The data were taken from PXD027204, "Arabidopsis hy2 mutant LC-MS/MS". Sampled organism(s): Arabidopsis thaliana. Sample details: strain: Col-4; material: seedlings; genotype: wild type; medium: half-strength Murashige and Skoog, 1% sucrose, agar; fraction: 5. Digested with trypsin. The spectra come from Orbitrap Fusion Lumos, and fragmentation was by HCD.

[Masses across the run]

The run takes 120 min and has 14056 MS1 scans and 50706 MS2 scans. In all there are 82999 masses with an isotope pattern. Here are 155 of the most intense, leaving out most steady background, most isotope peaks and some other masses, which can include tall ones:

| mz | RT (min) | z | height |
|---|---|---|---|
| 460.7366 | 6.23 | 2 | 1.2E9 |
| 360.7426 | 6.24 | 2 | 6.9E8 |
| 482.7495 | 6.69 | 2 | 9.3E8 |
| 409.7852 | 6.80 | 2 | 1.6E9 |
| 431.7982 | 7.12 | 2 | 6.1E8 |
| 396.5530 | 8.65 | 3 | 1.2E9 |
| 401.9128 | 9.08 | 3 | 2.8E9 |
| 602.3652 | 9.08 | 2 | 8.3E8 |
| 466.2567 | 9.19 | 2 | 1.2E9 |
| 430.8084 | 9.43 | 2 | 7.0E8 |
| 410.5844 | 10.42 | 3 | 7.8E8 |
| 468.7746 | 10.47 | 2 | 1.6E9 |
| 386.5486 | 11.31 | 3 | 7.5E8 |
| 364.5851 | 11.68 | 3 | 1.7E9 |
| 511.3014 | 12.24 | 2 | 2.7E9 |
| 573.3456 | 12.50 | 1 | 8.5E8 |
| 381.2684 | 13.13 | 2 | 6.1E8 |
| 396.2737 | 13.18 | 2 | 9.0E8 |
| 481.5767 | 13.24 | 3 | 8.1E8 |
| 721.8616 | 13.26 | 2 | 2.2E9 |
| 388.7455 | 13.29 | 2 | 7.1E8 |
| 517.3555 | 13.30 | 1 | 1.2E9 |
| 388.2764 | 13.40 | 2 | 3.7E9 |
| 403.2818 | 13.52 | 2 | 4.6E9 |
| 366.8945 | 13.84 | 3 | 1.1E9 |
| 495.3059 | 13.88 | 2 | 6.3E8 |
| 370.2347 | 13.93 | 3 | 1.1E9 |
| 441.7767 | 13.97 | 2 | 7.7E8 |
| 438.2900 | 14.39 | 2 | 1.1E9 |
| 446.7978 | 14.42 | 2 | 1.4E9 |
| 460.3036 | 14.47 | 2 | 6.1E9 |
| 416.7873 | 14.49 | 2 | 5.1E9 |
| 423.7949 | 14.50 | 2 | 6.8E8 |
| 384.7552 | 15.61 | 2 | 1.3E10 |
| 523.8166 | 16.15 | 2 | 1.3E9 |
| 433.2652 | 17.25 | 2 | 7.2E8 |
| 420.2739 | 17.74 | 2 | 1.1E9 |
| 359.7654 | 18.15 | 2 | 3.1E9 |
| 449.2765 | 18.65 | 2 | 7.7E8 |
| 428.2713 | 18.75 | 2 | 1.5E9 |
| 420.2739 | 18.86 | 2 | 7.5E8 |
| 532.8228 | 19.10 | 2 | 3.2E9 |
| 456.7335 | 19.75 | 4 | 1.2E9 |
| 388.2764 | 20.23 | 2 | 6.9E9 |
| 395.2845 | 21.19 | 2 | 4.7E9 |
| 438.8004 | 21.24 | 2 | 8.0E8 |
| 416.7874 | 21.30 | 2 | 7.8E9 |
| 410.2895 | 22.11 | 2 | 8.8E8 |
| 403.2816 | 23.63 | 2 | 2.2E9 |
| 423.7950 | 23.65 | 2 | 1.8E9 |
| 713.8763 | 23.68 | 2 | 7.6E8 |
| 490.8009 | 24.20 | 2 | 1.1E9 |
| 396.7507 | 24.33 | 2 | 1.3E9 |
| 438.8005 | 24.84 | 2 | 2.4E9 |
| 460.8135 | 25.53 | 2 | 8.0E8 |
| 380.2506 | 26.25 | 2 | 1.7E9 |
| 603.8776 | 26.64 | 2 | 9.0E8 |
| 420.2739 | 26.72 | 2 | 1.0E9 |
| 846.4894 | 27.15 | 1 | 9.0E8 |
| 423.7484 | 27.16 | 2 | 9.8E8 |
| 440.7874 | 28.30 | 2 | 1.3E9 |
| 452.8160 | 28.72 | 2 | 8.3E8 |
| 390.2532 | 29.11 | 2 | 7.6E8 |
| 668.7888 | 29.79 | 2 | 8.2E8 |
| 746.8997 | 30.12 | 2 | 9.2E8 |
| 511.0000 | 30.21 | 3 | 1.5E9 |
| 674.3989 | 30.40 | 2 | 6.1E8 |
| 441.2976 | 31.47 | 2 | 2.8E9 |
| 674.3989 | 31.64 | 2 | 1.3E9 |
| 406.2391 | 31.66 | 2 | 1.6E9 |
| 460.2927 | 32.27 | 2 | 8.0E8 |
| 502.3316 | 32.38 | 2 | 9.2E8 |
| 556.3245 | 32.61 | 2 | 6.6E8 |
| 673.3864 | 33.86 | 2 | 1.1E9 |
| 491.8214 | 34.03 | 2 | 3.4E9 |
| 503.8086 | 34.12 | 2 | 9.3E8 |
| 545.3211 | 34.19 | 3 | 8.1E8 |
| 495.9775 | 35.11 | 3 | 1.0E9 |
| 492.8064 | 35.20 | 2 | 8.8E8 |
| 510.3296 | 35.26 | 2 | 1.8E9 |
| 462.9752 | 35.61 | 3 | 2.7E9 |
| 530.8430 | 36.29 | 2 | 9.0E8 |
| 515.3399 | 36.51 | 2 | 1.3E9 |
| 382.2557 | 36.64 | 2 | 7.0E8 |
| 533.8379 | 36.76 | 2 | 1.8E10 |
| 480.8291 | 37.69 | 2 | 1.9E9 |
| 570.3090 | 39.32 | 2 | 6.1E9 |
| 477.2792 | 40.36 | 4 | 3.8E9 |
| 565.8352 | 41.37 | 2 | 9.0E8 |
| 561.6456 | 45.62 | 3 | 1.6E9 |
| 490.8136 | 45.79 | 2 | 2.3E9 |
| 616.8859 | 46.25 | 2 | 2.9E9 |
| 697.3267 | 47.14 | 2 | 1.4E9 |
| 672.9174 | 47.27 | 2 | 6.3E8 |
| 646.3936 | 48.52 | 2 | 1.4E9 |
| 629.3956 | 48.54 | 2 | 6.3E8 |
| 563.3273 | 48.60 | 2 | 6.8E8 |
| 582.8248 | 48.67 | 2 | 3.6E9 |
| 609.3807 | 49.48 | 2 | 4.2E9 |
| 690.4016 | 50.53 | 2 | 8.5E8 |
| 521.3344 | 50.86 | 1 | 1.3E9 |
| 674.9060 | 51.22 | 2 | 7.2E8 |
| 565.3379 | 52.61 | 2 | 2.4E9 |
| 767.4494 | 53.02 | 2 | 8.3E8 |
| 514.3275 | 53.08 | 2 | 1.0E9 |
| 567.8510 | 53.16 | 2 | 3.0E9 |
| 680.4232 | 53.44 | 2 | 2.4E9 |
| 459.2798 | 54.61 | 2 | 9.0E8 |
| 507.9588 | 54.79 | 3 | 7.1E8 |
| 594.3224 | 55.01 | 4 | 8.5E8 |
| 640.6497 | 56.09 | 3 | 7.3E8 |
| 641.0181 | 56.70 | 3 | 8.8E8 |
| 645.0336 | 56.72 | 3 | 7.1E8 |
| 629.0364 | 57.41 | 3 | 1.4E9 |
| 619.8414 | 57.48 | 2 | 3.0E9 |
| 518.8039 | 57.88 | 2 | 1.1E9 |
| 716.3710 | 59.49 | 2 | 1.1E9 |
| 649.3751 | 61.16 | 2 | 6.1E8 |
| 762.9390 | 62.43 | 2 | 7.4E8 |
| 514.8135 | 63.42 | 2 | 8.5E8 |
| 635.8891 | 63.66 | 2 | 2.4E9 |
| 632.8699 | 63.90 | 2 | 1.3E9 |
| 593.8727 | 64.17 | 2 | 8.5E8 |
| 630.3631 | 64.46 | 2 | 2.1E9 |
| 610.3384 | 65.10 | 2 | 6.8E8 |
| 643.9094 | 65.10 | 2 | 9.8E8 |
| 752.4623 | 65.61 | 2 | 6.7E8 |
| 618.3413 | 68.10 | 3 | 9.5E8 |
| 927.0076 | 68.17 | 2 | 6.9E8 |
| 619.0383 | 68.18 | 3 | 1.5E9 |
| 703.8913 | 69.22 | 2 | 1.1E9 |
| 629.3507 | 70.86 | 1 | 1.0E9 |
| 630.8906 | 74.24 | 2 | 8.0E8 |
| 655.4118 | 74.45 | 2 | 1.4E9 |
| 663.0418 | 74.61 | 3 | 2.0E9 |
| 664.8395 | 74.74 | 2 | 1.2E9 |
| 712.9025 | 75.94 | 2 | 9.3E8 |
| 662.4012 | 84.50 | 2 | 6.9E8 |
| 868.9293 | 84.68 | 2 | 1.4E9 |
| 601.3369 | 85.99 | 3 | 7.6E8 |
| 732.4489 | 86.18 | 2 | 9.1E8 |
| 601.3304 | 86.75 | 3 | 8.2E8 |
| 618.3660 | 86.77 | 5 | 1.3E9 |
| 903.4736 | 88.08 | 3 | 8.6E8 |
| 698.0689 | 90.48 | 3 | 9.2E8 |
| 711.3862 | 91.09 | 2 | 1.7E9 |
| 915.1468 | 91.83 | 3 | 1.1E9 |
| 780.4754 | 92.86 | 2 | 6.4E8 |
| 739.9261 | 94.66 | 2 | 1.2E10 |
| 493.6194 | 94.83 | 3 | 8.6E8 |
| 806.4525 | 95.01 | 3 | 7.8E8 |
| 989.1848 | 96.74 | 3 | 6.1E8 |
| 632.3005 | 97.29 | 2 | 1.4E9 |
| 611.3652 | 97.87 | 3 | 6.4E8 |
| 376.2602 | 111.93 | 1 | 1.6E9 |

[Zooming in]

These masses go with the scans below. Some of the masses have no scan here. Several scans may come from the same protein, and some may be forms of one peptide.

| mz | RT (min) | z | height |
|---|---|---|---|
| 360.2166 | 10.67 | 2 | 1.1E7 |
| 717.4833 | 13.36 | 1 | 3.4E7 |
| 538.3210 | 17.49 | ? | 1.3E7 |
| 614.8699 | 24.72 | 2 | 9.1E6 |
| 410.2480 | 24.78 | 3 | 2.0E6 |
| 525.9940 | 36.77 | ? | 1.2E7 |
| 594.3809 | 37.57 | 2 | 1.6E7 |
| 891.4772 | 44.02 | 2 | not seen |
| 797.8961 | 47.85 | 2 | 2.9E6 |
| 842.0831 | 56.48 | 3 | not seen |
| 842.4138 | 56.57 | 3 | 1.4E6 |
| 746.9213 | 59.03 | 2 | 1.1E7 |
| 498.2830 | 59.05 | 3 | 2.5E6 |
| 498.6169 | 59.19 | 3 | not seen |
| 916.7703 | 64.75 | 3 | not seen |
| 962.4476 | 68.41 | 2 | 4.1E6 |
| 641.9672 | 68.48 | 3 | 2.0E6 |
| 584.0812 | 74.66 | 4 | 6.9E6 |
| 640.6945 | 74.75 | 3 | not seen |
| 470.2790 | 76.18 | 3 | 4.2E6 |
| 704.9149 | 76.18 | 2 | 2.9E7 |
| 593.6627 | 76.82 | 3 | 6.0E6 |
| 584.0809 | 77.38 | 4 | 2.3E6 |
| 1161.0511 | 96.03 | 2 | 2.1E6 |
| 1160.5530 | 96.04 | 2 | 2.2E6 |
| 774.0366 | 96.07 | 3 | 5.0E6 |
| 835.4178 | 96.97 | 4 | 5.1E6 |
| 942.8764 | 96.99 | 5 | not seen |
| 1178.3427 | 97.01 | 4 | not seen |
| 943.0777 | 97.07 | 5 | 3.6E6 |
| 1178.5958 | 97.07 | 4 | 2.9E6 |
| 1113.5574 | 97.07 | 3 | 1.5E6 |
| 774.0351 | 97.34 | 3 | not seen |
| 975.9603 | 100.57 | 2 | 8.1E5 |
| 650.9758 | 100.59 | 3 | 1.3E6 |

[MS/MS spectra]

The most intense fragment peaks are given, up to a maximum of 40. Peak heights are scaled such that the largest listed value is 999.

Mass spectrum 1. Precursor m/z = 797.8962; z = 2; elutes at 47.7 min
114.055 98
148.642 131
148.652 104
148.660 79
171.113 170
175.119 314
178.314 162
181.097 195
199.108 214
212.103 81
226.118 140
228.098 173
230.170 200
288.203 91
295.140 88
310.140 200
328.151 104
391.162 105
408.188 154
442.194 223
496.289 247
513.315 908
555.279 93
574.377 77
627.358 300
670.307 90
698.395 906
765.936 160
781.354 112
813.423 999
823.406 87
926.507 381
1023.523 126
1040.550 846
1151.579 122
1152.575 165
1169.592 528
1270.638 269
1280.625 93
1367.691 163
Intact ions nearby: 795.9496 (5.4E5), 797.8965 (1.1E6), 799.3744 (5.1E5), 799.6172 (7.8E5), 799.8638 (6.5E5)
Candidate peptides:
* (+42.01)-ANPTENLDANPQIR - confident
Peak labels: 114.055 -> b(1), 171.113 -> internal PT-CO, 175.119 -> y(1), 181.097 -> internal PT-H2O, 199.108 -> internal PT, 212.103 -> internal NP, 226.118 -> internal PQ, 228.098 -> b(2), 288.203 -> y(2), 310.140 -> internal PTE-H2O, 328.151 -> internal PTE, 408.188 -> b(4)-H2O, 442.194 -> internal NPTE, 496.289 -> y(4)-NH3, 513.315 -> y(4), 555.279 -> internal PTENL, 627.358 -> y(5), 670.307 -> internal PTENLD, 698.395 -> y(6), 813.423 -> y(7), 926.507 -> y(8), 1023.523 -> y(9)-NH3, 1040.550 -> y(9), 1151.579 -> y(10)-H2O, 1152.575 -> y(10)-NH3, 1169.592 -> y(10), 1270.638 -> y(11), 1367.691 -> y(12)

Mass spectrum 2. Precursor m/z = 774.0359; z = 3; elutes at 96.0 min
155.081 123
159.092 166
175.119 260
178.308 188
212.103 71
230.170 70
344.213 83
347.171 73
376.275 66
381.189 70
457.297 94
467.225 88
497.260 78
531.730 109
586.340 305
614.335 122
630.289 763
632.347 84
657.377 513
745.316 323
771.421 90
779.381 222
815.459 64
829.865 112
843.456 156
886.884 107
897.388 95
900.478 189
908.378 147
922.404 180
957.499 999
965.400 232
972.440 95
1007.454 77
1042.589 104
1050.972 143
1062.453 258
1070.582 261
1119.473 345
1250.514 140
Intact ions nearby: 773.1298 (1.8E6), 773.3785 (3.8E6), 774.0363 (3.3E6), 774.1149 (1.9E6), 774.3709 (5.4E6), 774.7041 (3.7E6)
Candidate peptides:
* (+229.16)-NLEAWGGLMGPGYN(+0.98)YYER - confident
Peak labels: 155.081 -> internal GP, 159.092 -> Imm-W, 175.119 -> y(1), 212.103 -> internal GPG, 230.170 -> cleaved tag, 344.213 -> b(1), 457.297 -> b(2), 467.225 -> y(3), 531.730 -> y(8)^2, 586.340 -> b(3), 630.289 -> y(4), 657.377 -> b(4), 745.316 -> y(5), 815.459 -> a(5), 843.456 -> b(5), 900.478 -> b(6), 908.378 -> y(6), 957.499 -> b(7), 965.400 -> y(7), 1042.589 -> a(8), 1062.453 -> y(8), 1070.582 -> b(8), 1119.473 -> y(9), 1250.514 -> y(10)

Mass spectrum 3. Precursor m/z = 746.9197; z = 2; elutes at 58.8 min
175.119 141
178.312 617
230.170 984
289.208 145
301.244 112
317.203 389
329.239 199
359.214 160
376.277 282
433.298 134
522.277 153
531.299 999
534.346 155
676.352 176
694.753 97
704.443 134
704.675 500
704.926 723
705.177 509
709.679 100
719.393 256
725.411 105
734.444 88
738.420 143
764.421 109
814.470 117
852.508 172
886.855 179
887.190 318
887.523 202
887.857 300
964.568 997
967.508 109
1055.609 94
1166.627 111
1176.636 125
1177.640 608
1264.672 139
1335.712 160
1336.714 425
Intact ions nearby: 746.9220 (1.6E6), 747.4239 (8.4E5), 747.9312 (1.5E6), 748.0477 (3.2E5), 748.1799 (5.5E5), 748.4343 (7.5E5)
Candidate peptides:
* (+229.16)-SPLTGQIGAYTR - tentative
Peak labels: 175.119 -> y(1), 230.170 -> cleaved tag, 289.208 -> a(1), 317.203 -> b(1), 531.299 -> y(10)-H2O^2, 738.420 -> precursor-NH3^2, 1176.636 -> y(11)

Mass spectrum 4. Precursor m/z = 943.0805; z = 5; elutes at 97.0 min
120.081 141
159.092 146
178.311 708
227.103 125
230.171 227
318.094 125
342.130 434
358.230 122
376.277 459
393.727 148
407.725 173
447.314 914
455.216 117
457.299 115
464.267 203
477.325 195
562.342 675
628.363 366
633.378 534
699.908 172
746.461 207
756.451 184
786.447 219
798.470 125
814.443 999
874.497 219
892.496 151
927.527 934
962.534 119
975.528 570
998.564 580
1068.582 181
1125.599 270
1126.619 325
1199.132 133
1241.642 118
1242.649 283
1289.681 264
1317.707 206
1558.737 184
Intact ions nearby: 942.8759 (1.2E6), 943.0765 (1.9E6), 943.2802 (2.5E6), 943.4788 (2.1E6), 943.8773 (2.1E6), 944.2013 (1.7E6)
Candidate peptides:
* (+229.16)-QVGGGWLAQDSDDLTPEDISFNSVSDK(+229.16)TPTESELADAK(+229.16) selected as M+1 - confident
Peak labels: 120.081 -> Imm-F, 159.092 -> Imm-W, 227.103 -> internal PE, 230.171 -> cleaved tag, 318.094 -> internal DSD, 342.130 -> internal PED, 358.230 -> b(1), 376.277 -> y(1), 447.314 -> y(2), 455.216 -> internal PEDI, 457.299 -> b(2), 562.342 -> y(3), 628.363 -> b(5), 633.378 -> y(4), 746.461 -> y(5), 786.447 -> a(6), 814.443 -> b(6), 874.497 -> y(12)^2, 927.527 -> b(7), 962.534 -> y(7), 975.528 -> y(14)^2, 998.564 -> b(8), 1068.582 -> y(16)^2, 1125.599 -> y(17)^2, 1126.619 -> b(9), 1199.132 -> y(18)^2, 1241.642 -> b(10), 1242.649 -> y(19)^2, 1289.681 -> y(10), 1558.737 -> b(13)

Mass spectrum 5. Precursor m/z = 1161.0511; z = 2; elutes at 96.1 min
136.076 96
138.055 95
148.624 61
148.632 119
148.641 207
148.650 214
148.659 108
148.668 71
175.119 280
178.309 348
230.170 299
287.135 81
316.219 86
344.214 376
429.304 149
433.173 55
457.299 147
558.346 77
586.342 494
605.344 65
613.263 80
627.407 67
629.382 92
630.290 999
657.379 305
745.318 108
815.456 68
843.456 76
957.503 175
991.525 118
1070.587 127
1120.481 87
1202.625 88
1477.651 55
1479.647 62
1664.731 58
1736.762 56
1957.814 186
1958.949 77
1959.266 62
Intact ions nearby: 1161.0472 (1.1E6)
Candidate peptides:
* (+229.16)-NLEAWGGLMGPGYN(+0.98)YYER selected as M+1 - fairly confident
Peak labels: 136.076 -> Imm-Y, 175.119 -> y(1), 230.170 -> cleaved tag, 287.135 -> y(2)-NH3, 316.219 -> a(1), 344.214 -> b(1), 429.304 -> a(2), 433.173 -> internal PGYN(+0.98), 457.299 -> b(2), 558.346 -> a(3), 586.342 -> b(3), 613.263 -> y(4)-NH3, 629.382 -> a(4), 630.290 -> y(4), 657.379 -> b(4), 745.318 -> y(5), 843.456 -> b(5), 957.503 -> b(7), 1070.587 -> b(8), 1477.651 -> y(13)

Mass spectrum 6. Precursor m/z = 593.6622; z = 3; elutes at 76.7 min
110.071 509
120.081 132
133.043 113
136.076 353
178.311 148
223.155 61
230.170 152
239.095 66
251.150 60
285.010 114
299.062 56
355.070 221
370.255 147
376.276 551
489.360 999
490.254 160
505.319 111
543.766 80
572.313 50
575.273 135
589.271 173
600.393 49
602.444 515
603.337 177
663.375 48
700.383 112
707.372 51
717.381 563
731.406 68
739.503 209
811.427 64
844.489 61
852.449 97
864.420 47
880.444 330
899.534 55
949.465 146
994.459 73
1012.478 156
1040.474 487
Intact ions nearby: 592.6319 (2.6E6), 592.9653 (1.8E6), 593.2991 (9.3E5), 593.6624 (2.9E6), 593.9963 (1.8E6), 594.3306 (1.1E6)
Candidate peptides:
* (+229.16)-MELNYC(+57.02)HILK(+229.16) - confident
Peak labels: 110.071 -> Imm-H, 133.043 -> Imm-C(cam), 136.076 -> Imm-Y, 223.155 -> internal HI-CO, 230.170 -> cleaved tag, 251.150 -> internal HI, 370.255 -> y(4)^2, 376.276 -> y(1), 489.360 -> y(2), 490.254 -> b(2), 589.271 -> b(7)^2, 602.444 -> y(3), 603.337 -> b(3), 717.381 -> b(4), 739.503 -> y(4), 852.449 -> a(5), 880.444 -> b(5), 899.534 -> y(5), 1012.478 -> a(6), 1040.474 -> b(6)

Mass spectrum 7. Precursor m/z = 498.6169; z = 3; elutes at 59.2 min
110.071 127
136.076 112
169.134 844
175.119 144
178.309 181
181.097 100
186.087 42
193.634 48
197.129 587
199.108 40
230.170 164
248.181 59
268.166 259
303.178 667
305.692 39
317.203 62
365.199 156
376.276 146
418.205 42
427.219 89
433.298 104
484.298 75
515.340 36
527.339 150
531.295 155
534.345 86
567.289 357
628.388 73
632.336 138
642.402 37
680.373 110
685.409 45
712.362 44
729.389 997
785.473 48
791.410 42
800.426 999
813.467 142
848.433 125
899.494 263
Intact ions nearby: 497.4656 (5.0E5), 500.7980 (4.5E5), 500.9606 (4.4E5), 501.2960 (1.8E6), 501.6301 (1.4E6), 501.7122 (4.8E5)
Candidate peptides:
* (+229.16)-SPLTGQIGAYTR selected as M+1 - confident
Peak labels: 136.076 -> Imm-Y, 175.119 -> y(1), 230.170 -> cleaved tag, 317.203 -> b(1), 527.339 -> b(3), 531.295 -> y(10)-H2O^2, 567.289 -> y(5), 628.388 -> b(4), 680.373 -> y(6), 685.409 -> b(5), 785.473 -> a(6), 791.410 -> y(7)-NH3, 813.467 -> b(6), 848.433 -> y(8)-NH3

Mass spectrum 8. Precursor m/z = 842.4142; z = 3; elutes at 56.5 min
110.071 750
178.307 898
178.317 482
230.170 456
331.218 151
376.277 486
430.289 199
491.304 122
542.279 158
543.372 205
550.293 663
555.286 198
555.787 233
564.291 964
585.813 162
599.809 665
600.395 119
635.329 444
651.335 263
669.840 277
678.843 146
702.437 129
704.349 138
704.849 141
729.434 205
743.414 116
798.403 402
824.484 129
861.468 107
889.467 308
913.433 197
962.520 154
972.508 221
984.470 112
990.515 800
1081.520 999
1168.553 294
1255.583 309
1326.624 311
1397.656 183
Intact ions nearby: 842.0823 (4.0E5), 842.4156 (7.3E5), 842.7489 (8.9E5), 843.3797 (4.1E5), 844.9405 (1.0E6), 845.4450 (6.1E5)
Candidate peptides:
* (+229.16)-TVIGEC(+57.02)THAASSPADFC(+57.02)DK(+229.16) selected as M+1 - confident
Peak labels: 110.071 -> Imm-H, 230.170 -> cleaved tag, 331.218 -> b(1), 376.277 -> y(1), 430.289 -> b(2), 491.304 -> y(2), 543.372 -> b(3), 555.286 -> b(8)-H2O^2, 555.787 -> b(8)-H2O^2 isotope, 564.291 -> b(8)^2, 599.809 -> b(9)^2, 600.395 -> b(4), 635.329 -> b(10)^2, 651.335 -> y(3), 669.840 -> b(11)-H2O^2, 678.843 -> b(11)^2, 729.434 -> b(5), 798.403 -> y(4), 861.468 -> a(6), 889.467 -> b(6), 913.433 -> y(5), 962.520 -> a(7), 972.508 -> b(7)-H2O, 984.470 -> y(6), 990.515 -> b(7), 1081.520 -> y(7), 1168.553 -> y(8), 1255.583 -> y(9), 1326.624 -> y(10), 1397.656 -> y(11)

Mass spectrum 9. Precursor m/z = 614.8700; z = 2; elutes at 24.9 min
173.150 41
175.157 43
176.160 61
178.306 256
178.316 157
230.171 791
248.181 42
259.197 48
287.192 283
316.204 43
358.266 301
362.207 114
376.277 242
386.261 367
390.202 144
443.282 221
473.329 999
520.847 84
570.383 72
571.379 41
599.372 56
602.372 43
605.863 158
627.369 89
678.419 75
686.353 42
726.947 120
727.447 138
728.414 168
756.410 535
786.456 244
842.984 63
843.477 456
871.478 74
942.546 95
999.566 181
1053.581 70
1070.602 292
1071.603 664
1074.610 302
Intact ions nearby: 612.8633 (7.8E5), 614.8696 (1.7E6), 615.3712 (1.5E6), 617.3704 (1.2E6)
Candidate peptides:
* (+229.16)-GVGPSEPK(+229.16) - confident
Peak labels: 230.171 -> cleaved tag, 259.197 -> a(1), 287.192 -> b(1), 358.266 -> a(2), 376.277 -> y(1), 386.261 -> b(2), 443.282 -> b(3), 473.329 -> y(2), 599.372 -> a(5), 602.372 -> y(3), 605.863 -> precursor-H2O^2, 627.369 -> b(5), 728.414 -> a(6), 756.410 -> b(6), 786.456 -> y(5), 843.477 -> y(6), 942.546 -> y(7)

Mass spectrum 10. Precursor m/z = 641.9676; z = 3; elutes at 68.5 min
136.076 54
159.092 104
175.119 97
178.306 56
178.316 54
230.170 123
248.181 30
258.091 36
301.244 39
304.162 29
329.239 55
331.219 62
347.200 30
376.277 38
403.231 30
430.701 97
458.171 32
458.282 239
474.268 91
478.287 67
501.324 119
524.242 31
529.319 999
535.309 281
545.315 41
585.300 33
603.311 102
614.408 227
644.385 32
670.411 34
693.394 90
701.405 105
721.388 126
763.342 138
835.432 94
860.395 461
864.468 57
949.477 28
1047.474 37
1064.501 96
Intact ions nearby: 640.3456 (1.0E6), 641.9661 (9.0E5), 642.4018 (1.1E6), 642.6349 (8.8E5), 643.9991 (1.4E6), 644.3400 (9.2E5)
Candidate peptides:
* (+229.16)-TFGWNNDPC(+57.02)EAVER - confident
Peak labels: 159.092 -> Imm-W, 175.119 -> y(1), 230.170 -> cleaved tag, 258.091 -> internal PC(+57.02), 304.162 -> y(2), 331.219 -> b(1), 403.231 -> y(3), 430.701 -> y(7)^2, 458.171 -> internal PC(+57.02)EA, 474.268 -> y(4), 478.287 -> b(2), 535.309 -> b(3), 585.300 -> y(5)-H2O, 603.311 -> y(5), 693.394 -> a(4), 721.388 -> b(4), 763.342 -> y(6), 835.432 -> b(5), 860.395 -> y(7), 949.477 -> b(6), 1047.474 -> b(7)-NH3, 1064.501 -> b(7)

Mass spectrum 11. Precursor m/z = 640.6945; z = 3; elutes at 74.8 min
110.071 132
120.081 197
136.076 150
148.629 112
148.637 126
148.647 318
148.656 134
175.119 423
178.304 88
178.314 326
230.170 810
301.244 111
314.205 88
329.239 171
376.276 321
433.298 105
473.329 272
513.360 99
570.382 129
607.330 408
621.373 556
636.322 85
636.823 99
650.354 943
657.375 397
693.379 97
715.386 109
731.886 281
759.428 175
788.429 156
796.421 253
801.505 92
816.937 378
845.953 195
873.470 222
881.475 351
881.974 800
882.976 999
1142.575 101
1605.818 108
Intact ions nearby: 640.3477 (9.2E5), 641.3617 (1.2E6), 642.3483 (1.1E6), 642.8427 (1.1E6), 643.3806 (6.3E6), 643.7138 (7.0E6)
Candidate peptides:
* (+229.16)-VYDK(+229.16)YGDYIGIR - confident
Peak labels: 136.076 -> Imm-Y, 175.119 -> y(1), 230.170 -> cleaved tag, 301.244 -> a(1), 329.239 -> b(1), 607.330 -> b(3), 621.373 -> y(5), 650.354 -> b(7)^2, 657.375 -> y(9)^2, 693.379 -> internal DK(+229.16)YG, 731.886 -> b(8)^2, 788.429 -> b(9)^2, 796.421 -> y(11)^2, 816.937 -> b(10)^2

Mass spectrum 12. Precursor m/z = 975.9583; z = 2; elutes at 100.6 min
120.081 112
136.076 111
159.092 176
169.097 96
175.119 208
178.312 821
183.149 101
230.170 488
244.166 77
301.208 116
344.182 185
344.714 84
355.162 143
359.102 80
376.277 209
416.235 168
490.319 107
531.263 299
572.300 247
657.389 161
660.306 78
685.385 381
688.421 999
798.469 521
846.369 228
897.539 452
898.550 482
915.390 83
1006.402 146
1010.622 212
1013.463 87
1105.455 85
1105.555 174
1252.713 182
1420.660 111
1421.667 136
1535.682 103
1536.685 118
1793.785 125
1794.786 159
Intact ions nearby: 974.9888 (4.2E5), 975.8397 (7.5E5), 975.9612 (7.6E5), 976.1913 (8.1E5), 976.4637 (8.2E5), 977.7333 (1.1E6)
Candidate peptides:
* (+229.16)-ADDEADC(+57.02)VYTFFLR - confident
Peak labels: 120.081 -> Imm-F, 136.076 -> Imm-Y, 175.119 -> y(1), 230.170 -> cleaved tag, 301.208 -> b(1), 416.235 -> b(2), 531.263 -> b(3), 660.306 -> b(4), 846.369 -> b(6), 1006.402 -> b(7), 1105.555 -> y(8), 1420.660 -> y(11), 1421.667 -> y(11) isotope, 1535.682 -> y(12), 1536.685 -> y(12) isotope

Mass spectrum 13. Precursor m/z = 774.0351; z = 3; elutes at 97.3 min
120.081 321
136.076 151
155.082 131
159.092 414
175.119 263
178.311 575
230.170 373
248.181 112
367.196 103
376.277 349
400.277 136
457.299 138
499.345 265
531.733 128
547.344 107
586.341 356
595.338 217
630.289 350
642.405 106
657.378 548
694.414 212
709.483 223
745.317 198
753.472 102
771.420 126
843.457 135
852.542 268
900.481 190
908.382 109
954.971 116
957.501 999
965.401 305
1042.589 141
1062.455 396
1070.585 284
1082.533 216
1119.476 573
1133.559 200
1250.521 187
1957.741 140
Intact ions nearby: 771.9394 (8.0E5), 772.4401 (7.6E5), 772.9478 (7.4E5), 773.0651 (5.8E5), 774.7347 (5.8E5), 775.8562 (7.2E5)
Same precursor as scan 2. Shared peaks include scan 2's y(4), y(5), y(6), y(7), y(8), y(8)^2, y(9) and y(10).
Candidate peptides:
* (+229.16)-NLEAWGGLMGPGYN(+0.98)YYER - confident
Peak labels: 136.076 -> Imm-Y, 155.082 -> internal GP, 159.092 -> Imm-W, 175.119 -> y(1), 230.170 -> cleaved tag, 457.299 -> b(2), 531.733 -> y(8)^2, 586.341 -> b(3), 630.289 -> y(4), 657.378 -> b(4), 745.317 -> y(5), 843.457 -> b(5), 900.481 -> b(6), 908.382 -> y(6), 957.501 -> b(7), 965.401 -> y(7), 1042.589 -> a(8), 1062.455 -> y(8), 1070.585 -> b(8), 1119.476 -> y(9), 1250.521 -> y(10)

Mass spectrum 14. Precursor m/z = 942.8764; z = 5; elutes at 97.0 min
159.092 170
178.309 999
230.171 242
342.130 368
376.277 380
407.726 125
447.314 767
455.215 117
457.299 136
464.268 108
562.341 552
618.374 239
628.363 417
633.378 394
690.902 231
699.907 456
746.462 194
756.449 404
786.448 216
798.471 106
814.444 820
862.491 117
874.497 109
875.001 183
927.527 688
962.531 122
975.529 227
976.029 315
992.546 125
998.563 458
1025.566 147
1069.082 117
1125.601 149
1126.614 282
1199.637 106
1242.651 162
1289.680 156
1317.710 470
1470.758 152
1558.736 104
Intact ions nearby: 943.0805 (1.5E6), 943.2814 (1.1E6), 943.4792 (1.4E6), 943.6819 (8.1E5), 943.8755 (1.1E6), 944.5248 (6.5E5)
Candidate peptides:
* (+229.16)-QVGGGWLAQDSDDLTPEDISFNSVSDK(+229.16)TPTESELADAK(+229.16) - fairly confident
Peak labels: 159.092 -> Imm-W, 230.171 -> cleaved tag, 342.130 -> internal PED, 376.277 -> y(1), 447.314 -> y(2), 455.215 -> internal PEDI, 457.299 -> b(2), 562.341 -> y(3), 628.363 -> b(5), 633.378 -> y(4), 746.462 -> y(5), 786.448 -> a(6), 814.444 -> b(6), 874.497 -> y(12)^2, 875.001 -> y(12)^2 isotope, 927.527 -> b(7), 962.531 -> y(7), 975.529 -> y(14)^2, 976.029 -> y(14)^2 isotope, 998.563 -> b(8), 1125.601 -> y(17)^2, 1126.614 -> b(9), 1242.651 -> y(19)^2, 1289.680 -> y(10), 1558.736 -> b(13)

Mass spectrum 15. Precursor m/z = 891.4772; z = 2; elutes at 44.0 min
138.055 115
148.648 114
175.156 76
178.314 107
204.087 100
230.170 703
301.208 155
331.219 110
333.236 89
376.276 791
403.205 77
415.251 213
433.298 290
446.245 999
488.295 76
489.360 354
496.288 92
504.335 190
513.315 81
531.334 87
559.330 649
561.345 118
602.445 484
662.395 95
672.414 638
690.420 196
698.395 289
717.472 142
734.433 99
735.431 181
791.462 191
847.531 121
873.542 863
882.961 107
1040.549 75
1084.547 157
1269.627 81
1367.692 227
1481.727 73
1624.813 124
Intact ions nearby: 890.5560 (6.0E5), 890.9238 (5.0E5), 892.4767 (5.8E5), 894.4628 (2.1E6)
Against scan 1, this peptide measures about 187.16 Da heavier. The peaks in common include scan 1's y(4), y(6), y(9) and y(12). Moved by the same mass: scan 1's b(2) to 415.251.
Candidate peptides:
* (+229.16)-ANPTENLDANPQIR - fairly confident
Peak labels: 230.170 -> cleaved tag, 301.208 -> b(1), 415.251 -> b(2), 496.288 -> y(4)-NH3, 513.315 -> y(4), 698.395 -> y(6), 882.961 -> precursor-NH3^2, 1040.549 -> y(9), 1084.547 -> b(8), 1269.627 -> b(10), 1367.692 -> y(12), 1481.727 -> y(13)

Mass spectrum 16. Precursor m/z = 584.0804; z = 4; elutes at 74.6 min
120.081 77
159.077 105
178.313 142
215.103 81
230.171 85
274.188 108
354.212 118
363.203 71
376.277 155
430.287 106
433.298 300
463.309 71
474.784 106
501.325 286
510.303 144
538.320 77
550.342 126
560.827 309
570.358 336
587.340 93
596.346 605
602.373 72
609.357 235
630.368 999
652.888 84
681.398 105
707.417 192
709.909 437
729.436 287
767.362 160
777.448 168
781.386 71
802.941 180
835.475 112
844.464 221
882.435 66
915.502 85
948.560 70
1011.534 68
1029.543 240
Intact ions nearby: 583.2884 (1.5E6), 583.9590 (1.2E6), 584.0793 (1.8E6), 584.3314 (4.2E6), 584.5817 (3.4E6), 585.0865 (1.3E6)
Candidate peptides:
* (+229.16)-SLAEVN(+0.98)AGGIATAIQHHGK(+229.16) - confident
Peak labels: 215.103 -> internal VN(+0.98), 230.171 -> cleaved tag, 354.212 -> y(4)^2, 376.277 -> y(1), 430.287 -> b(2), 433.298 -> y(2), 474.784 -> y(6)^2, 501.325 -> b(3), 510.303 -> y(7)^2, 560.827 -> y(8)^2, 570.358 -> y(3), 587.340 -> y(9)-H2O^2, 596.346 -> y(9)^2, 602.373 -> a(4), 630.368 -> b(4), 652.888 -> y(10)^2, 681.398 -> y(11)^2, 707.417 -> y(4), 709.909 -> y(12)^2, 729.436 -> b(5), 802.941 -> y(14)^2, 835.475 -> y(5), 844.464 -> b(6), 915.502 -> b(7), 948.560 -> y(6), 1011.534 -> b(9)-H2O, 1029.543 -> b(9)

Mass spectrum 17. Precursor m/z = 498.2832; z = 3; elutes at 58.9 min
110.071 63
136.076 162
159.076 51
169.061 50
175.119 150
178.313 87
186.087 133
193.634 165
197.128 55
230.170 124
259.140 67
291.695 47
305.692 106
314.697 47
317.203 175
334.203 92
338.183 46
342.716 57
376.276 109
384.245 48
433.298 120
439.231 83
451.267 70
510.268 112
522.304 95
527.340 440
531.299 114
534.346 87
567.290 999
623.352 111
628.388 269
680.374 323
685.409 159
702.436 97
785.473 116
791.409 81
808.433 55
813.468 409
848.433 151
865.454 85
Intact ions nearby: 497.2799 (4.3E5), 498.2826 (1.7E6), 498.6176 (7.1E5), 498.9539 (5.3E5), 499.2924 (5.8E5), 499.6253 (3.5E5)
Candidate peptides:
* (+229.16)-SPLTGQIGAYTR - confident
Peak labels: 136.076 -> Imm-Y, 159.076 -> internal TG, 175.119 -> y(1), 186.087 -> internal GQ, 230.170 -> cleaved tag, 259.140 -> y(2)-NH3, 317.203 -> b(1), 439.231 -> y(3), 510.268 -> y(4), 527.340 -> b(3), 567.290 -> y(5), 628.388 -> b(4), 680.374 -> y(6), 685.409 -> b(5), 785.473 -> a(6), 791.409 -> y(7)-NH3, 808.433 -> y(7), 813.468 -> b(6), 848.433 -> y(8)-NH3, 865.454 -> y(8)

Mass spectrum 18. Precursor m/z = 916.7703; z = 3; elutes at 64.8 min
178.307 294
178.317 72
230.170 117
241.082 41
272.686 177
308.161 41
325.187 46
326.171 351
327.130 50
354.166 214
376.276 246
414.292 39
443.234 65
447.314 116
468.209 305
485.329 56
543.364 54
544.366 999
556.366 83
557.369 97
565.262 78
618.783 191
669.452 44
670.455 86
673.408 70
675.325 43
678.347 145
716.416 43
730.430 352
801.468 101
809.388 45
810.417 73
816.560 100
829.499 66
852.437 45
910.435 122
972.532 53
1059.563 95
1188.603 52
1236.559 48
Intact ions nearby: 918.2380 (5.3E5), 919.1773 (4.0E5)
Candidate peptides: not identified

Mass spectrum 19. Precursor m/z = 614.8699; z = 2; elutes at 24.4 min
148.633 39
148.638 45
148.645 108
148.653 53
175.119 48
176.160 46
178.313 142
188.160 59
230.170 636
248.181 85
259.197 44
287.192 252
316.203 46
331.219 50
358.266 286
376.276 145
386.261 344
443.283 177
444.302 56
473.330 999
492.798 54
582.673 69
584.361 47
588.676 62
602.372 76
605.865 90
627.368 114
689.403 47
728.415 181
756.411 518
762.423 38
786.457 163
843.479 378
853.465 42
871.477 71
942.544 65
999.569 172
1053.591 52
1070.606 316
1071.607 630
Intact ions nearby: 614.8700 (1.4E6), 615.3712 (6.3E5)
Same precursor as scan 9. The peaks in common include that scan's b(5), b(6), y(1), y(2), y(3), y(5), y(6) and y(7).
Candidate peptides:
* (+229.16)-GVGPSEPK(+229.16) - confident
Peak labels: 230.170 -> cleaved tag, 259.197 -> a(1), 287.192 -> b(1), 358.266 -> a(2), 376.276 -> y(1), 386.261 -> b(2), 443.283 -> b(3), 473.330 -> y(2), 584.361 -> y(3)-H2O, 602.372 -> y(3), 605.865 -> precursor-H2O^2, 627.368 -> b(5), 689.403 -> y(4), 728.415 -> a(6), 756.411 -> b(6), 786.457 -> y(5), 843.479 -> y(6), 853.465 -> b(7), 942.544 -> y(7)

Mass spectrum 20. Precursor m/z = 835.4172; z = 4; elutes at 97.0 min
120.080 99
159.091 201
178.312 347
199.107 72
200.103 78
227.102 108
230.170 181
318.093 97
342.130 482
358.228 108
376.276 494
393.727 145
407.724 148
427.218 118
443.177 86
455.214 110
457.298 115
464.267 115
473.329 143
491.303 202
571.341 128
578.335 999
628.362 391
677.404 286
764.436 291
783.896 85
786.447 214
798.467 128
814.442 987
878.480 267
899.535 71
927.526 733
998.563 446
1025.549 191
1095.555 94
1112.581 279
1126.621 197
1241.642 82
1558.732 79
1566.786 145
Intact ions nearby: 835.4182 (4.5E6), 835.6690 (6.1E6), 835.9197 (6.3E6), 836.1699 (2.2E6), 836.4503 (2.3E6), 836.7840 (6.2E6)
Against scan 14, this peptide measures about 1371.71 Da lighter. Shared peaks include scan 14's b(2), b(5), b(6), b(7), b(8), b(9), b(13) and y(1).
Candidate peptides:
* (+229.16)-QVGGGWLAQDSDDLTPEDISFNSVSDK(+229.16) - confident
Peak labels: 120.080 -> Imm-F, 159.091 -> Imm-W, 199.107 -> internal TP, 200.103 -> internal AQ, 227.102 -> internal PE, 230.170 -> cleaved tag, 318.093 -> internal DSD, 342.130 -> internal PED, 358.228 -> b(1), 376.276 -> y(1), 427.218 -> internal DLTP, 443.177 -> internal TPED, 455.214 -> internal PEDI, 457.298 -> b(2), 491.303 -> y(2), 571.341 -> b(4), 578.335 -> y(3), 628.362 -> b(5), 677.404 -> y(4), 764.436 -> y(5), 783.896 -> y(12)^2, 786.447 -> a(6), 814.442 -> b(6), 878.480 -> y(6), 899.535 -> a(7), 927.526 -> b(7), 998.563 -> b(8), 1025.549 -> y(7), 1095.555 -> y(8)-NH3, 1112.581 -> y(8), 1126.621 -> b(9), 1241.642 -> b(10), 1558.732 -> b(13), 1566.786 -> y(12)

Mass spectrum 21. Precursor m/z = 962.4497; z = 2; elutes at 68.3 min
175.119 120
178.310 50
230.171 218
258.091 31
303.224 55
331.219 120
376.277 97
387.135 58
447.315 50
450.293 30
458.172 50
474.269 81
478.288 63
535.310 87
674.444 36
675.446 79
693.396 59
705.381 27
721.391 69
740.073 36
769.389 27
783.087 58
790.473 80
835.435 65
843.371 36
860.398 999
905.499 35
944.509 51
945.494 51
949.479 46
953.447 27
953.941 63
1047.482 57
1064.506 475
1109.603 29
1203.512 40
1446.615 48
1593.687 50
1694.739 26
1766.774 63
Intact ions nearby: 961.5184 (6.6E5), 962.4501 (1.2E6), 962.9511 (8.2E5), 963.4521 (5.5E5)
The same neutral mass as scan 10, in a different charge state and at about the same time. Shared peaks include scan 10's b(3), b(4), b(5), b(6), b(7), y(1), y(4) and y(7).
Candidate peptides:
* (+229.16)-TFGWNNDPC(+57.02)EAVER - confident
Peak labels: 175.119 -> y(1), 230.171 -> cleaved tag, 258.091 -> internal PC(+57.02), 303.224 -> a(1), 331.219 -> b(1), 387.135 -> internal PC(+57.02)E, 450.293 -> a(2), 458.172 -> internal PC(+57.02)EA, 474.269 -> y(4), 478.288 -> b(2), 535.310 -> b(3), 693.396 -> a(4), 721.391 -> b(4), 835.435 -> b(5), 843.371 -> y(7)-NH3, 860.398 -> y(7), 949.479 -> b(6), 953.447 -> precursor-H2O^2, 953.941 -> precursor-NH3^2, 1047.482 -> b(7)-NH3, 1064.506 -> b(7), 1203.512 -> y(10), 1446.615 -> y(12), 1593.687 -> y(13)

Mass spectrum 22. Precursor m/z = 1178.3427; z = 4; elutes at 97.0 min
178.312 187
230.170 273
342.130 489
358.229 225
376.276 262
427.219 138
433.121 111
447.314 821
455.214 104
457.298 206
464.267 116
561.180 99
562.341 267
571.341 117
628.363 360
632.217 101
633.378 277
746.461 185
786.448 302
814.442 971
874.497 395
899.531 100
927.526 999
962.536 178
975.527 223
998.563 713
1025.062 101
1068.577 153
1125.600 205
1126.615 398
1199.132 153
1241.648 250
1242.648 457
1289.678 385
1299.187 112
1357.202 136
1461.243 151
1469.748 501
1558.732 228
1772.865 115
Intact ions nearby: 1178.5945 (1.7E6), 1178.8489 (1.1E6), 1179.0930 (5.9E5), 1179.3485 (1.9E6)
Same neutral mass as scan 14, in a different charge state and at about the same time. Recurring here: scan 14's y(4), y(5), y(7), y(10), y(12)^2, y(14)^2, y(17)^2 and y(19)^2.
Candidate peptides:
* (+229.16)-QVGGGWLAQDSDDLTPEDISFNSVSDK(+229.16)TPTESELADAK(+229.16) - confident
Peak labels: 230.170 -> cleaved tag, 342.130 -> internal PED, 358.229 -> b(1), 376.276 -> y(1), 427.219 -> internal DLTP, 433.121 -> internal DSDD, 447.314 -> y(2), 455.214 -> internal PEDI, 457.298 -> b(2), 562.341 -> y(3), 571.341 -> b(4), 628.363 -> b(5), 633.378 -> y(4), 746.461 -> y(5), 786.448 -> a(6), 814.442 -> b(6), 874.497 -> y(12)^2, 899.531 -> a(7), 927.526 -> b(7), 962.536 -> y(7), 975.527 -> y(14)^2, 998.563 -> b(8), 1025.062 -> y(15)^2, 1068.577 -> y(16)^2, 1125.600 -> y(17)^2, 1126.615 -> b(9), 1199.132 -> y(18)^2, 1241.648 -> b(10), 1242.648 -> y(19)^2, 1289.678 -> y(10), 1299.187 -> y(20)^2, 1461.243 -> y(23)-NH3^2, 1469.748 -> y(23)^2, 1558.732 -> b(13), 1772.865 -> b(15)

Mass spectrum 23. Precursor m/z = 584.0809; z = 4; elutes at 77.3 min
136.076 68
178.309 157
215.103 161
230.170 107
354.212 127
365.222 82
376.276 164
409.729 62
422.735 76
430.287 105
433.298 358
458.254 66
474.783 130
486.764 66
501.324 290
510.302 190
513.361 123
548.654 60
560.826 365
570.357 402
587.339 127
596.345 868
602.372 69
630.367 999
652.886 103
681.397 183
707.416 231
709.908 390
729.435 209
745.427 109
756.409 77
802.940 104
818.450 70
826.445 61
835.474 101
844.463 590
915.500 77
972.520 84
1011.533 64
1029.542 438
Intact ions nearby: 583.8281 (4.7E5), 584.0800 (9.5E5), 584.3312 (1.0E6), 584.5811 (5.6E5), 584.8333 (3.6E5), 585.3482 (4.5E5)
The same precursor as scan 16, but 3 min later. Recurring here: scan 16's y(6)^2, y(7)^2, y(8)^2, y(9)^2, y(10)^2, y(11)^2, y(12)^2 and y(14)^2.
Candidate peptides:
* (+229.16)-SLAEVN(+0.98)AGGIATAIQHHGK(+229.16) - confident
Peak labels: 215.103 -> internal VN(+0.98), 230.170 -> cleaved tag, 354.212 -> y(4)^2, 376.276 -> y(1), 409.729 -> y(5)-NH3^2, 430.287 -> b(2), 433.298 -> y(2), 474.783 -> y(6)^2, 501.324 -> b(3), 510.302 -> y(7)^2, 560.826 -> y(8)^2, 570.357 -> y(3), 587.339 -> y(9)-H2O^2, 596.345 -> y(9)^2, 602.372 -> a(4), 630.367 -> b(4), 652.886 -> y(10)^2, 681.397 -> y(11)^2, 707.416 -> y(4), 709.908 -> y(12)^2, 729.435 -> b(5), 745.427 -> y(13)^2, 802.940 -> y(14)^2, 818.450 -> y(5)-NH3, 826.445 -> b(6)-H2O, 835.474 -> y(5), 844.463 -> b(6), 915.500 -> b(7), 972.520 -> b(8), 1011.533 -> b(9)-H2O, 1029.542 -> b(9)

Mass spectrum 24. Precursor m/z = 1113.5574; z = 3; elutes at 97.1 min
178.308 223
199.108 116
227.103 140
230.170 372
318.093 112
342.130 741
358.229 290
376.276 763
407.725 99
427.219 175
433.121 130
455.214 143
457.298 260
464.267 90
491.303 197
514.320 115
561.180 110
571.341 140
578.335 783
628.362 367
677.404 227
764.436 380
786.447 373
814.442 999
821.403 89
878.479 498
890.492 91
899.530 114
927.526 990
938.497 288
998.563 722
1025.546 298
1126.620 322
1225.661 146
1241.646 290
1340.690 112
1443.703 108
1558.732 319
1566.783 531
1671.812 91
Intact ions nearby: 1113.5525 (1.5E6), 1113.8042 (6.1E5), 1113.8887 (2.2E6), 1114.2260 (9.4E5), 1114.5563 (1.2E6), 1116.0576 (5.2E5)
The same neutral mass as scan 20, in a different charge state and at about the same time. Recurring here: that scan's y(1), y(2), y(3), y(4), y(5), y(6), y(7) and y(12).
Candidate peptides:
* (+229.16)-QVGGGWLAQDSDDLTPEDISFNSVSDK(+229.16) - confident
Peak labels: 199.108 -> internal TP, 227.103 -> internal PE, 230.170 -> cleaved tag, 318.093 -> internal DSD, 342.130 -> internal PED, 358.229 -> b(1), 376.276 -> y(1), 427.219 -> internal DLTP, 433.121 -> internal DSDD, 455.214 -> internal PEDI, 457.298 -> b(2), 491.303 -> y(2), 514.320 -> b(3), 571.341 -> b(4), 578.335 -> y(3), 628.362 -> b(5), 677.404 -> y(4), 764.436 -> y(5), 786.447 -> a(6), 814.442 -> b(6), 878.479 -> y(6), 899.530 -> a(7), 927.526 -> b(7), 998.563 -> b(8), 1025.546 -> y(7), 1126.620 -> b(9), 1225.661 -> y(9), 1241.646 -> b(10), 1340.690 -> y(10), 1443.703 -> b(12), 1558.732 -> b(13), 1566.783 -> y(12), 1671.812 -> b(14)

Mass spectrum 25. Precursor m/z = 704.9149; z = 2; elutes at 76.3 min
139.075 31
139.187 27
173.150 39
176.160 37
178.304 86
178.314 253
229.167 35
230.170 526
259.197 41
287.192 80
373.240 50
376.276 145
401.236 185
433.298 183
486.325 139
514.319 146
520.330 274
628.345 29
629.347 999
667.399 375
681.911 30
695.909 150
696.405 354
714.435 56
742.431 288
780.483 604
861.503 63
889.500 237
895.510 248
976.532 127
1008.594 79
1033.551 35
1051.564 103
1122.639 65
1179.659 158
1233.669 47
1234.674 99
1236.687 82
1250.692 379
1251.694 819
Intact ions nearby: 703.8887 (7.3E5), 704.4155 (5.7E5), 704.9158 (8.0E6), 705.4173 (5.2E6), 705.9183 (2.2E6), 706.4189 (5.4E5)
Candidate peptides:
* (+229.16)-GNLDIFSGK(+229.16) - confident
Peak labels: 230.170 -> cleaved tag, 259.197 -> a(1), 287.192 -> b(1), 373.240 -> a(2), 376.276 -> y(1), 401.236 -> b(2), 433.298 -> y(2), 486.325 -> a(3), 514.319 -> b(3), 520.330 -> y(3), 629.347 -> b(4), 667.399 -> y(4), 695.909 -> precursor-H2O^2, 696.405 -> precursor-NH3^2, 714.435 -> a(5), 742.431 -> b(5), 780.483 -> y(5), 861.503 -> a(6), 889.500 -> b(6), 895.510 -> y(6), 976.532 -> b(7), 1008.594 -> y(7), 1033.551 -> b(8), 1122.639 -> y(8)

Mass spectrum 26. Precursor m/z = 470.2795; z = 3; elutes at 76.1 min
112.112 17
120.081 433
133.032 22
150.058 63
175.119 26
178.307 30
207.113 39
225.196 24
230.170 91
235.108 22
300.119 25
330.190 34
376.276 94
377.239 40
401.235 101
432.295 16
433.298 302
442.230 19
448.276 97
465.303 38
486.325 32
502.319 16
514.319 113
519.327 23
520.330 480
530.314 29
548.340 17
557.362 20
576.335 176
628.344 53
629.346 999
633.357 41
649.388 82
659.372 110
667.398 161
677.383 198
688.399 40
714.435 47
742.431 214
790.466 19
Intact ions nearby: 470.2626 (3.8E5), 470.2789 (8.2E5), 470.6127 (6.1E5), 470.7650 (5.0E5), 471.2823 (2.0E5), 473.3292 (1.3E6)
Same neutral mass as scan 25, at another charge and at about the same time. The peaks in common include scan 25's b(2), b(3), b(4), b(5), y(1), y(2), y(3) and y(4).
Candidate peptides:
* (+229.16)-GNLDIFSGK(+229.16) - confident
Peak labels: 120.081 -> Imm-F, 207.113 -> internal FS-CO, 230.170 -> cleaved tag, 235.108 -> internal FS, 376.276 -> y(1), 401.235 -> b(2), 433.298 -> y(2), 486.325 -> a(3), 502.319 -> y(3)-H2O, 514.319 -> b(3), 520.330 -> y(3), 629.346 -> b(4), 649.388 -> y(4)-H2O, 667.398 -> y(4), 714.435 -> a(5), 742.431 -> b(5)

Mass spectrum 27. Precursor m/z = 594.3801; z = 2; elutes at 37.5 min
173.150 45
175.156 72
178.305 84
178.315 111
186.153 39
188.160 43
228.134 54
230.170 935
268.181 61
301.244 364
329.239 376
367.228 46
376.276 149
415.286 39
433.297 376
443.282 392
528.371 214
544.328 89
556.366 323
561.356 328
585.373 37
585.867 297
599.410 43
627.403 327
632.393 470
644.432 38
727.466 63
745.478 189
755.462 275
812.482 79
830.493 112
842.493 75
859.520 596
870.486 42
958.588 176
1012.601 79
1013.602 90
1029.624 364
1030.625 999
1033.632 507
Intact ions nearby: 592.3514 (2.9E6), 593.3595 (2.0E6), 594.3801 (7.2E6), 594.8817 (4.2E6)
Candidate peptides:
* (+229.16)-VNLAQGK(+229.16) - confident
Peak labels: 228.134 -> internal NL, 230.170 -> cleaved tag, 301.244 -> a(1), 329.239 -> b(1), 376.276 -> y(1), 415.286 -> a(2), 433.297 -> y(2), 443.282 -> b(2), 528.371 -> a(3), 544.328 -> y(3)-NH3, 556.366 -> b(3), 561.356 -> y(3), 585.373 -> precursor-H2O^2, 585.867 -> precursor-NH3^2, 599.410 -> a(4), 627.403 -> b(4), 632.393 -> y(4), 727.466 -> a(5), 745.478 -> y(5), 755.462 -> b(5), 812.482 -> b(6), 842.493 -> y(6)-NH3, 859.520 -> y(6)

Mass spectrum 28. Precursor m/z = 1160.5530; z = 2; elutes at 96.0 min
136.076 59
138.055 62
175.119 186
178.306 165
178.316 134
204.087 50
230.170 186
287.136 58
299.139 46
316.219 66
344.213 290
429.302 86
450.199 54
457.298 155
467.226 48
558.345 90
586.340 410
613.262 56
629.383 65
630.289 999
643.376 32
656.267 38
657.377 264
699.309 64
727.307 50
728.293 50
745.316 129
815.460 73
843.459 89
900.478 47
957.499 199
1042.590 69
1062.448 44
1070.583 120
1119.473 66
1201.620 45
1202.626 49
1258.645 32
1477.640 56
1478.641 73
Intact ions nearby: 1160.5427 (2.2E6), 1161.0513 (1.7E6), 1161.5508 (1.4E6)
The same neutral mass as scan 2, at another charge and at about the same time. Shared peaks include that scan's b(7), b(8), y(1), y(3), y(4), y(5), y(8) and y(9).
Candidate peptides:
* (+229.16)-NLEAWGGLMGPGYN(+0.98)YYER - confident
Peak labels: 136.076 -> Imm-Y, 175.119 -> y(1), 230.170 -> cleaved tag, 287.136 -> y(2)-NH3, 316.219 -> a(1), 344.213 -> b(1), 429.302 -> a(2), 450.199 -> y(3)-NH3, 457.298 -> b(2), 467.226 -> y(3), 558.345 -> a(3), 586.340 -> b(3), 613.262 -> y(4)-NH3, 629.383 -> a(4), 630.289 -> y(4), 657.377 -> b(4), 727.307 -> y(5)-H2O, 728.293 -> y(5)-NH3, 745.316 -> y(5), 815.460 -> a(5), 843.459 -> b(5), 900.478 -> b(6), 957.499 -> b(7), 1042.590 -> a(8), 1062.448 -> y(8), 1070.583 -> b(8), 1119.473 -> y(9), 1201.620 -> b(9), 1202.626 -> b(9) isotope, 1258.645 -> b(10), 1477.640 -> y(13), 1478.641 -> y(13) isotope

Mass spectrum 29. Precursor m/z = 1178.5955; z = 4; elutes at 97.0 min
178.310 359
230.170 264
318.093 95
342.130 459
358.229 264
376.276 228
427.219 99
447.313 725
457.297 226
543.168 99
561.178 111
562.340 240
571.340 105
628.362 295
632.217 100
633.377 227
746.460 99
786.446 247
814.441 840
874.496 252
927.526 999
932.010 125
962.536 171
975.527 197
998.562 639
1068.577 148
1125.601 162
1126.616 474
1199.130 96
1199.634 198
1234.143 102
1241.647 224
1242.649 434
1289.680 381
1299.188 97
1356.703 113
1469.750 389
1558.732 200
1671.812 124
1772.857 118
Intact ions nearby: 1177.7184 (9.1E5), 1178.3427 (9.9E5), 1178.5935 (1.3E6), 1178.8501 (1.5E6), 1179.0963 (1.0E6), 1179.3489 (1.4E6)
Candidate peptides:
* (+229.16)-QVGGGWLAQDSDDLTPEDISFNSVSDK(+229.16)TPTESELADAK(+229.16) selected as M+1 - confident
Peak labels: 230.170 -> cleaved tag, 318.093 -> internal DSD, 342.130 -> internal PED, 358.229 -> b(1), 376.276 -> y(1), 427.219 -> internal DLTP, 447.313 -> y(2), 457.297 -> b(2), 562.340 -> y(3), 571.340 -> b(4), 628.362 -> b(5), 633.377 -> y(4), 746.460 -> y(5), 786.446 -> a(6), 814.441 -> b(6), 874.496 -> y(12)^2, 927.526 -> b(7), 932.010 -> y(13)^2, 962.536 -> y(7), 975.527 -> y(14)^2, 998.562 -> b(8), 1068.577 -> y(16)^2, 1125.601 -> y(17)^2, 1126.616 -> b(9), 1199.130 -> y(18)^2, 1199.634 -> y(18)^2 isotope, 1234.143 -> y(19)-NH3^2, 1241.647 -> b(10), 1242.649 -> y(19)^2, 1289.680 -> y(10), 1299.188 -> y(20)^2, 1356.703 -> y(21)^2, 1469.750 -> y(23)^2, 1558.732 -> b(13), 1671.812 -> b(14), 1772.857 -> b(15)

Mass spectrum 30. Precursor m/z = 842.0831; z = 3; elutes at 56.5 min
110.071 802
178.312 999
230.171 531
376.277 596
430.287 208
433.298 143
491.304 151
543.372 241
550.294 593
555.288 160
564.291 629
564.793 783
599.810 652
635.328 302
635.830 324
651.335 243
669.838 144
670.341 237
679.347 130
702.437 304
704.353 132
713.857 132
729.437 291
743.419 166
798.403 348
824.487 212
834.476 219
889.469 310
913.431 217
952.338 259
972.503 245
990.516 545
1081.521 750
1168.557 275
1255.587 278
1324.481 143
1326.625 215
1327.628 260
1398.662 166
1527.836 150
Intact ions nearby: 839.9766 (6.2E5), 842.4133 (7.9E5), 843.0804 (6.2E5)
Candidate peptides:
* (+229.16)-TVIGEC(+57.02)THAASSPADFC(+57.02)DK(+229.16) - confident
Peak labels: 110.071 -> Imm-H, 230.171 -> cleaved tag, 376.277 -> y(1), 430.287 -> b(2), 491.304 -> y(2), 543.372 -> b(3), 555.288 -> b(8)-H2O^2, 564.291 -> b(8)^2, 564.793 -> b(8)^2 isotope, 599.810 -> b(9)^2, 635.328 -> b(10)^2, 635.830 -> b(10)^2 isotope, 651.335 -> y(3), 669.838 -> b(11)-H2O^2, 729.437 -> b(5), 798.403 -> y(4), 889.469 -> b(6), 913.431 -> y(5), 972.503 -> b(7)-H2O, 990.516 -> b(7), 1081.521 -> y(7), 1168.557 -> y(8), 1255.587 -> y(9), 1326.625 -> y(10), 1327.628 -> y(10) isotope

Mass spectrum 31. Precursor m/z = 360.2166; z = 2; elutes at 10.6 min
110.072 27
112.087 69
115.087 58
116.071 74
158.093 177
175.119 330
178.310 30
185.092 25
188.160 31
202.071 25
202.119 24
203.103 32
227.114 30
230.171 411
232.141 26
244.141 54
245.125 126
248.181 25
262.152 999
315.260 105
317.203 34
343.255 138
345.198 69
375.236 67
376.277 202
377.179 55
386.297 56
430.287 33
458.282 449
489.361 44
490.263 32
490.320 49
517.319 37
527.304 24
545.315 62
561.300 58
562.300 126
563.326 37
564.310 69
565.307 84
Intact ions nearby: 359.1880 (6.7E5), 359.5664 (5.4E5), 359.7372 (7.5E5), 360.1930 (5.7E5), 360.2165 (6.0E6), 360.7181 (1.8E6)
Candidate peptides: unassigned

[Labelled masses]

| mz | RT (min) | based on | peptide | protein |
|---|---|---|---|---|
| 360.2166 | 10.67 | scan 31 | unassigned | - |
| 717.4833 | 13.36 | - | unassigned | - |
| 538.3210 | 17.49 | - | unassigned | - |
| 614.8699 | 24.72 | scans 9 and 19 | (+229.16)-GVGPSEPK(+229.16) | F9F8.12 |
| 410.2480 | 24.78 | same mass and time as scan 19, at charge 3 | (+229.16)-GVGPSEPK(+229.16) | F9F8.12 |
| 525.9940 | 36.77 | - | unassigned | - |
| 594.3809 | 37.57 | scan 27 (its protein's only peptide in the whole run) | (+229.16)-VNLAQGK(+229.16) | hypothetical protein (A0A178WD38) (rests on one peptide) |
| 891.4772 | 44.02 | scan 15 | (+229.16)-ANPTENLDANPQIR | F9F8.12 |
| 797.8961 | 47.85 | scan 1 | (+42.01)-ANPTENLDANPQIR | F9F8.12 |
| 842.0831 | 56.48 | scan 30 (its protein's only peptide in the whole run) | (+229.16)-TVIGEC(+57.02)THAASSPADFC(+57.02)DK(+229.16) | Fructose-bisphosphate aldolase (A0A7G2F5I8) (rests on one peptide) |
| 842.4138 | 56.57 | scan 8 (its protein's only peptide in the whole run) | (+229.16)-TVIGEC(+57.02)THAASSPADFC(+57.02)DK(+229.16) selected as M+1 | Fructose-bisphosphate aldolase (A0A7G2F5I8) (rests on one peptide) |
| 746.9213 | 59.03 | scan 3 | (+229.16)-SPLTGQIGAYTR (uncertain) | F9F8.12, if the peptide is right |
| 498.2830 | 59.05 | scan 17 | (+229.16)-SPLTGQIGAYTR | F9F8.12 |
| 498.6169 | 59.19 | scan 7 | (+229.16)-SPLTGQIGAYTR selected as M+1 | F9F8.12 |
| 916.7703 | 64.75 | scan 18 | unassigned | - |
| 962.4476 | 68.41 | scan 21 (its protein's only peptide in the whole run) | (+229.16)-TFGWNNDPC(+57.02)EAVER | LCKB2 (rests on one peptide) |
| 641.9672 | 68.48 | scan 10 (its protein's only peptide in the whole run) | (+229.16)-TFGWNNDPC(+57.02)EAVER | LCKB2 (rests on one peptide) |
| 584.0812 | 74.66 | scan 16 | (+229.16)-SLAEVN(+0.98)AGGIATAIQHHGK(+229.16) | MGS-like domain-containing protein (A0A5S9X4B6) |
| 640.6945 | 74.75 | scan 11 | (+229.16)-VYDK(+229.16)YGDYIGIR | PLAT2 |
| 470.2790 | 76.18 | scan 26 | (+229.16)-GNLDIFSGK(+229.16) | PLAT2 |
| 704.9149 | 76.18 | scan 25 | (+229.16)-GNLDIFSGK(+229.16) | PLAT2 |
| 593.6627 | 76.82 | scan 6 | (+229.16)-MELNYC(+57.02)HILK(+229.16) | F9F8.12 |
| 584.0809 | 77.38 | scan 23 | (+229.16)-SLAEVN(+0.98)AGGIATAIQHHGK(+229.16) | MGS-like domain-containing protein (A0A5S9X4B6) |
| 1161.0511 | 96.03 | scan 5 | (+229.16)-NLEAWGGLMGPGYN(+0.98)YYER selected as M+1 | PLAT2 |
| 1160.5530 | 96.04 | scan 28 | (+229.16)-NLEAWGGLMGPGYN(+0.98)YYER | PLAT2 |
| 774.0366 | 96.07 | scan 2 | (+229.16)-NLEAWGGLMGPGYN(+0.98)YYER | PLAT2 |
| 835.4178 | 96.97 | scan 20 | (+229.16)-QVGGGWLAQDSDDLTPEDISFNSVSDK(+229.16) | MGS-like domain-containing protein (A0A5S9X4B6) |
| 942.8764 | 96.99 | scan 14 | (+229.16)-QVGGGWLAQDSDDLTPEDISFNSVSDK(+229.16)TPTESELADAK(+229.16) | MGS-like domain-containing protein (A0A5S9X4B6) |
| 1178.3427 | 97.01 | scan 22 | (+229.16)-QVGGGWLAQDSDDLTPEDISFNSVSDK(+229.16)TPTESELADAK(+229.16) | MGS-like domain-containing protein (A0A5S9X4B6) |
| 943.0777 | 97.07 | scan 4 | (+229.16)-QVGGGWLAQDSDDLTPEDISFNSVSDK(+229.16)TPTESELADAK(+229.16) selected as M+1 | MGS-like domain-containing protein (A0A5S9X4B6) |
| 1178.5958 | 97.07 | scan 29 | (+229.16)-QVGGGWLAQDSDDLTPEDISFNSVSDK(+229.16)TPTESELADAK(+229.16) selected as M+1 | MGS-like domain-containing protein (A0A5S9X4B6) |
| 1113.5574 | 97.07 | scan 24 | (+229.16)-QVGGGWLAQDSDDLTPEDISFNSVSDK(+229.16) | MGS-like domain-containing protein (A0A5S9X4B6) |
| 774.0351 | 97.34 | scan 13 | (+229.16)-NLEAWGGLMGPGYN(+0.98)YYER | PLAT2 |
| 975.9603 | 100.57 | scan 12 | (+229.16)-ADDEADC(+57.02)VYTFFLR | PLAT2 |
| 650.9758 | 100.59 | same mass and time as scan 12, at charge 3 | (+229.16)-ADDEADC(+57.02)VYTFFLR | PLAT2 |

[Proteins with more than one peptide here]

- Scans 1, 6, 7, 9, 15, 17 and 19: 4 peptides of Outer membrane OMP85 family protein (F9F8.12, Q9SRL6). These scans cover residues 2-15, 157-168, 401-408 and 492-501 of its 520 residues. Scan 3 may belong here too.
- Scans 2, 5, 11, 12, 13, 25, 26 and 28: 4 peptides of PLAT domain-containing protein 2 (PLAT2, Q9SIE7). These scans cover residues 25-38 and 55-93 of its 183 residues.
- Scans 4, 14, 16, 20, 22, 23, 24 and 29: 3 peptides of MGS-like domain-containing protein (At2g35040, A0A5S9X4B6). These scans cover residues 300-318 and 449-486 of its 596 residues.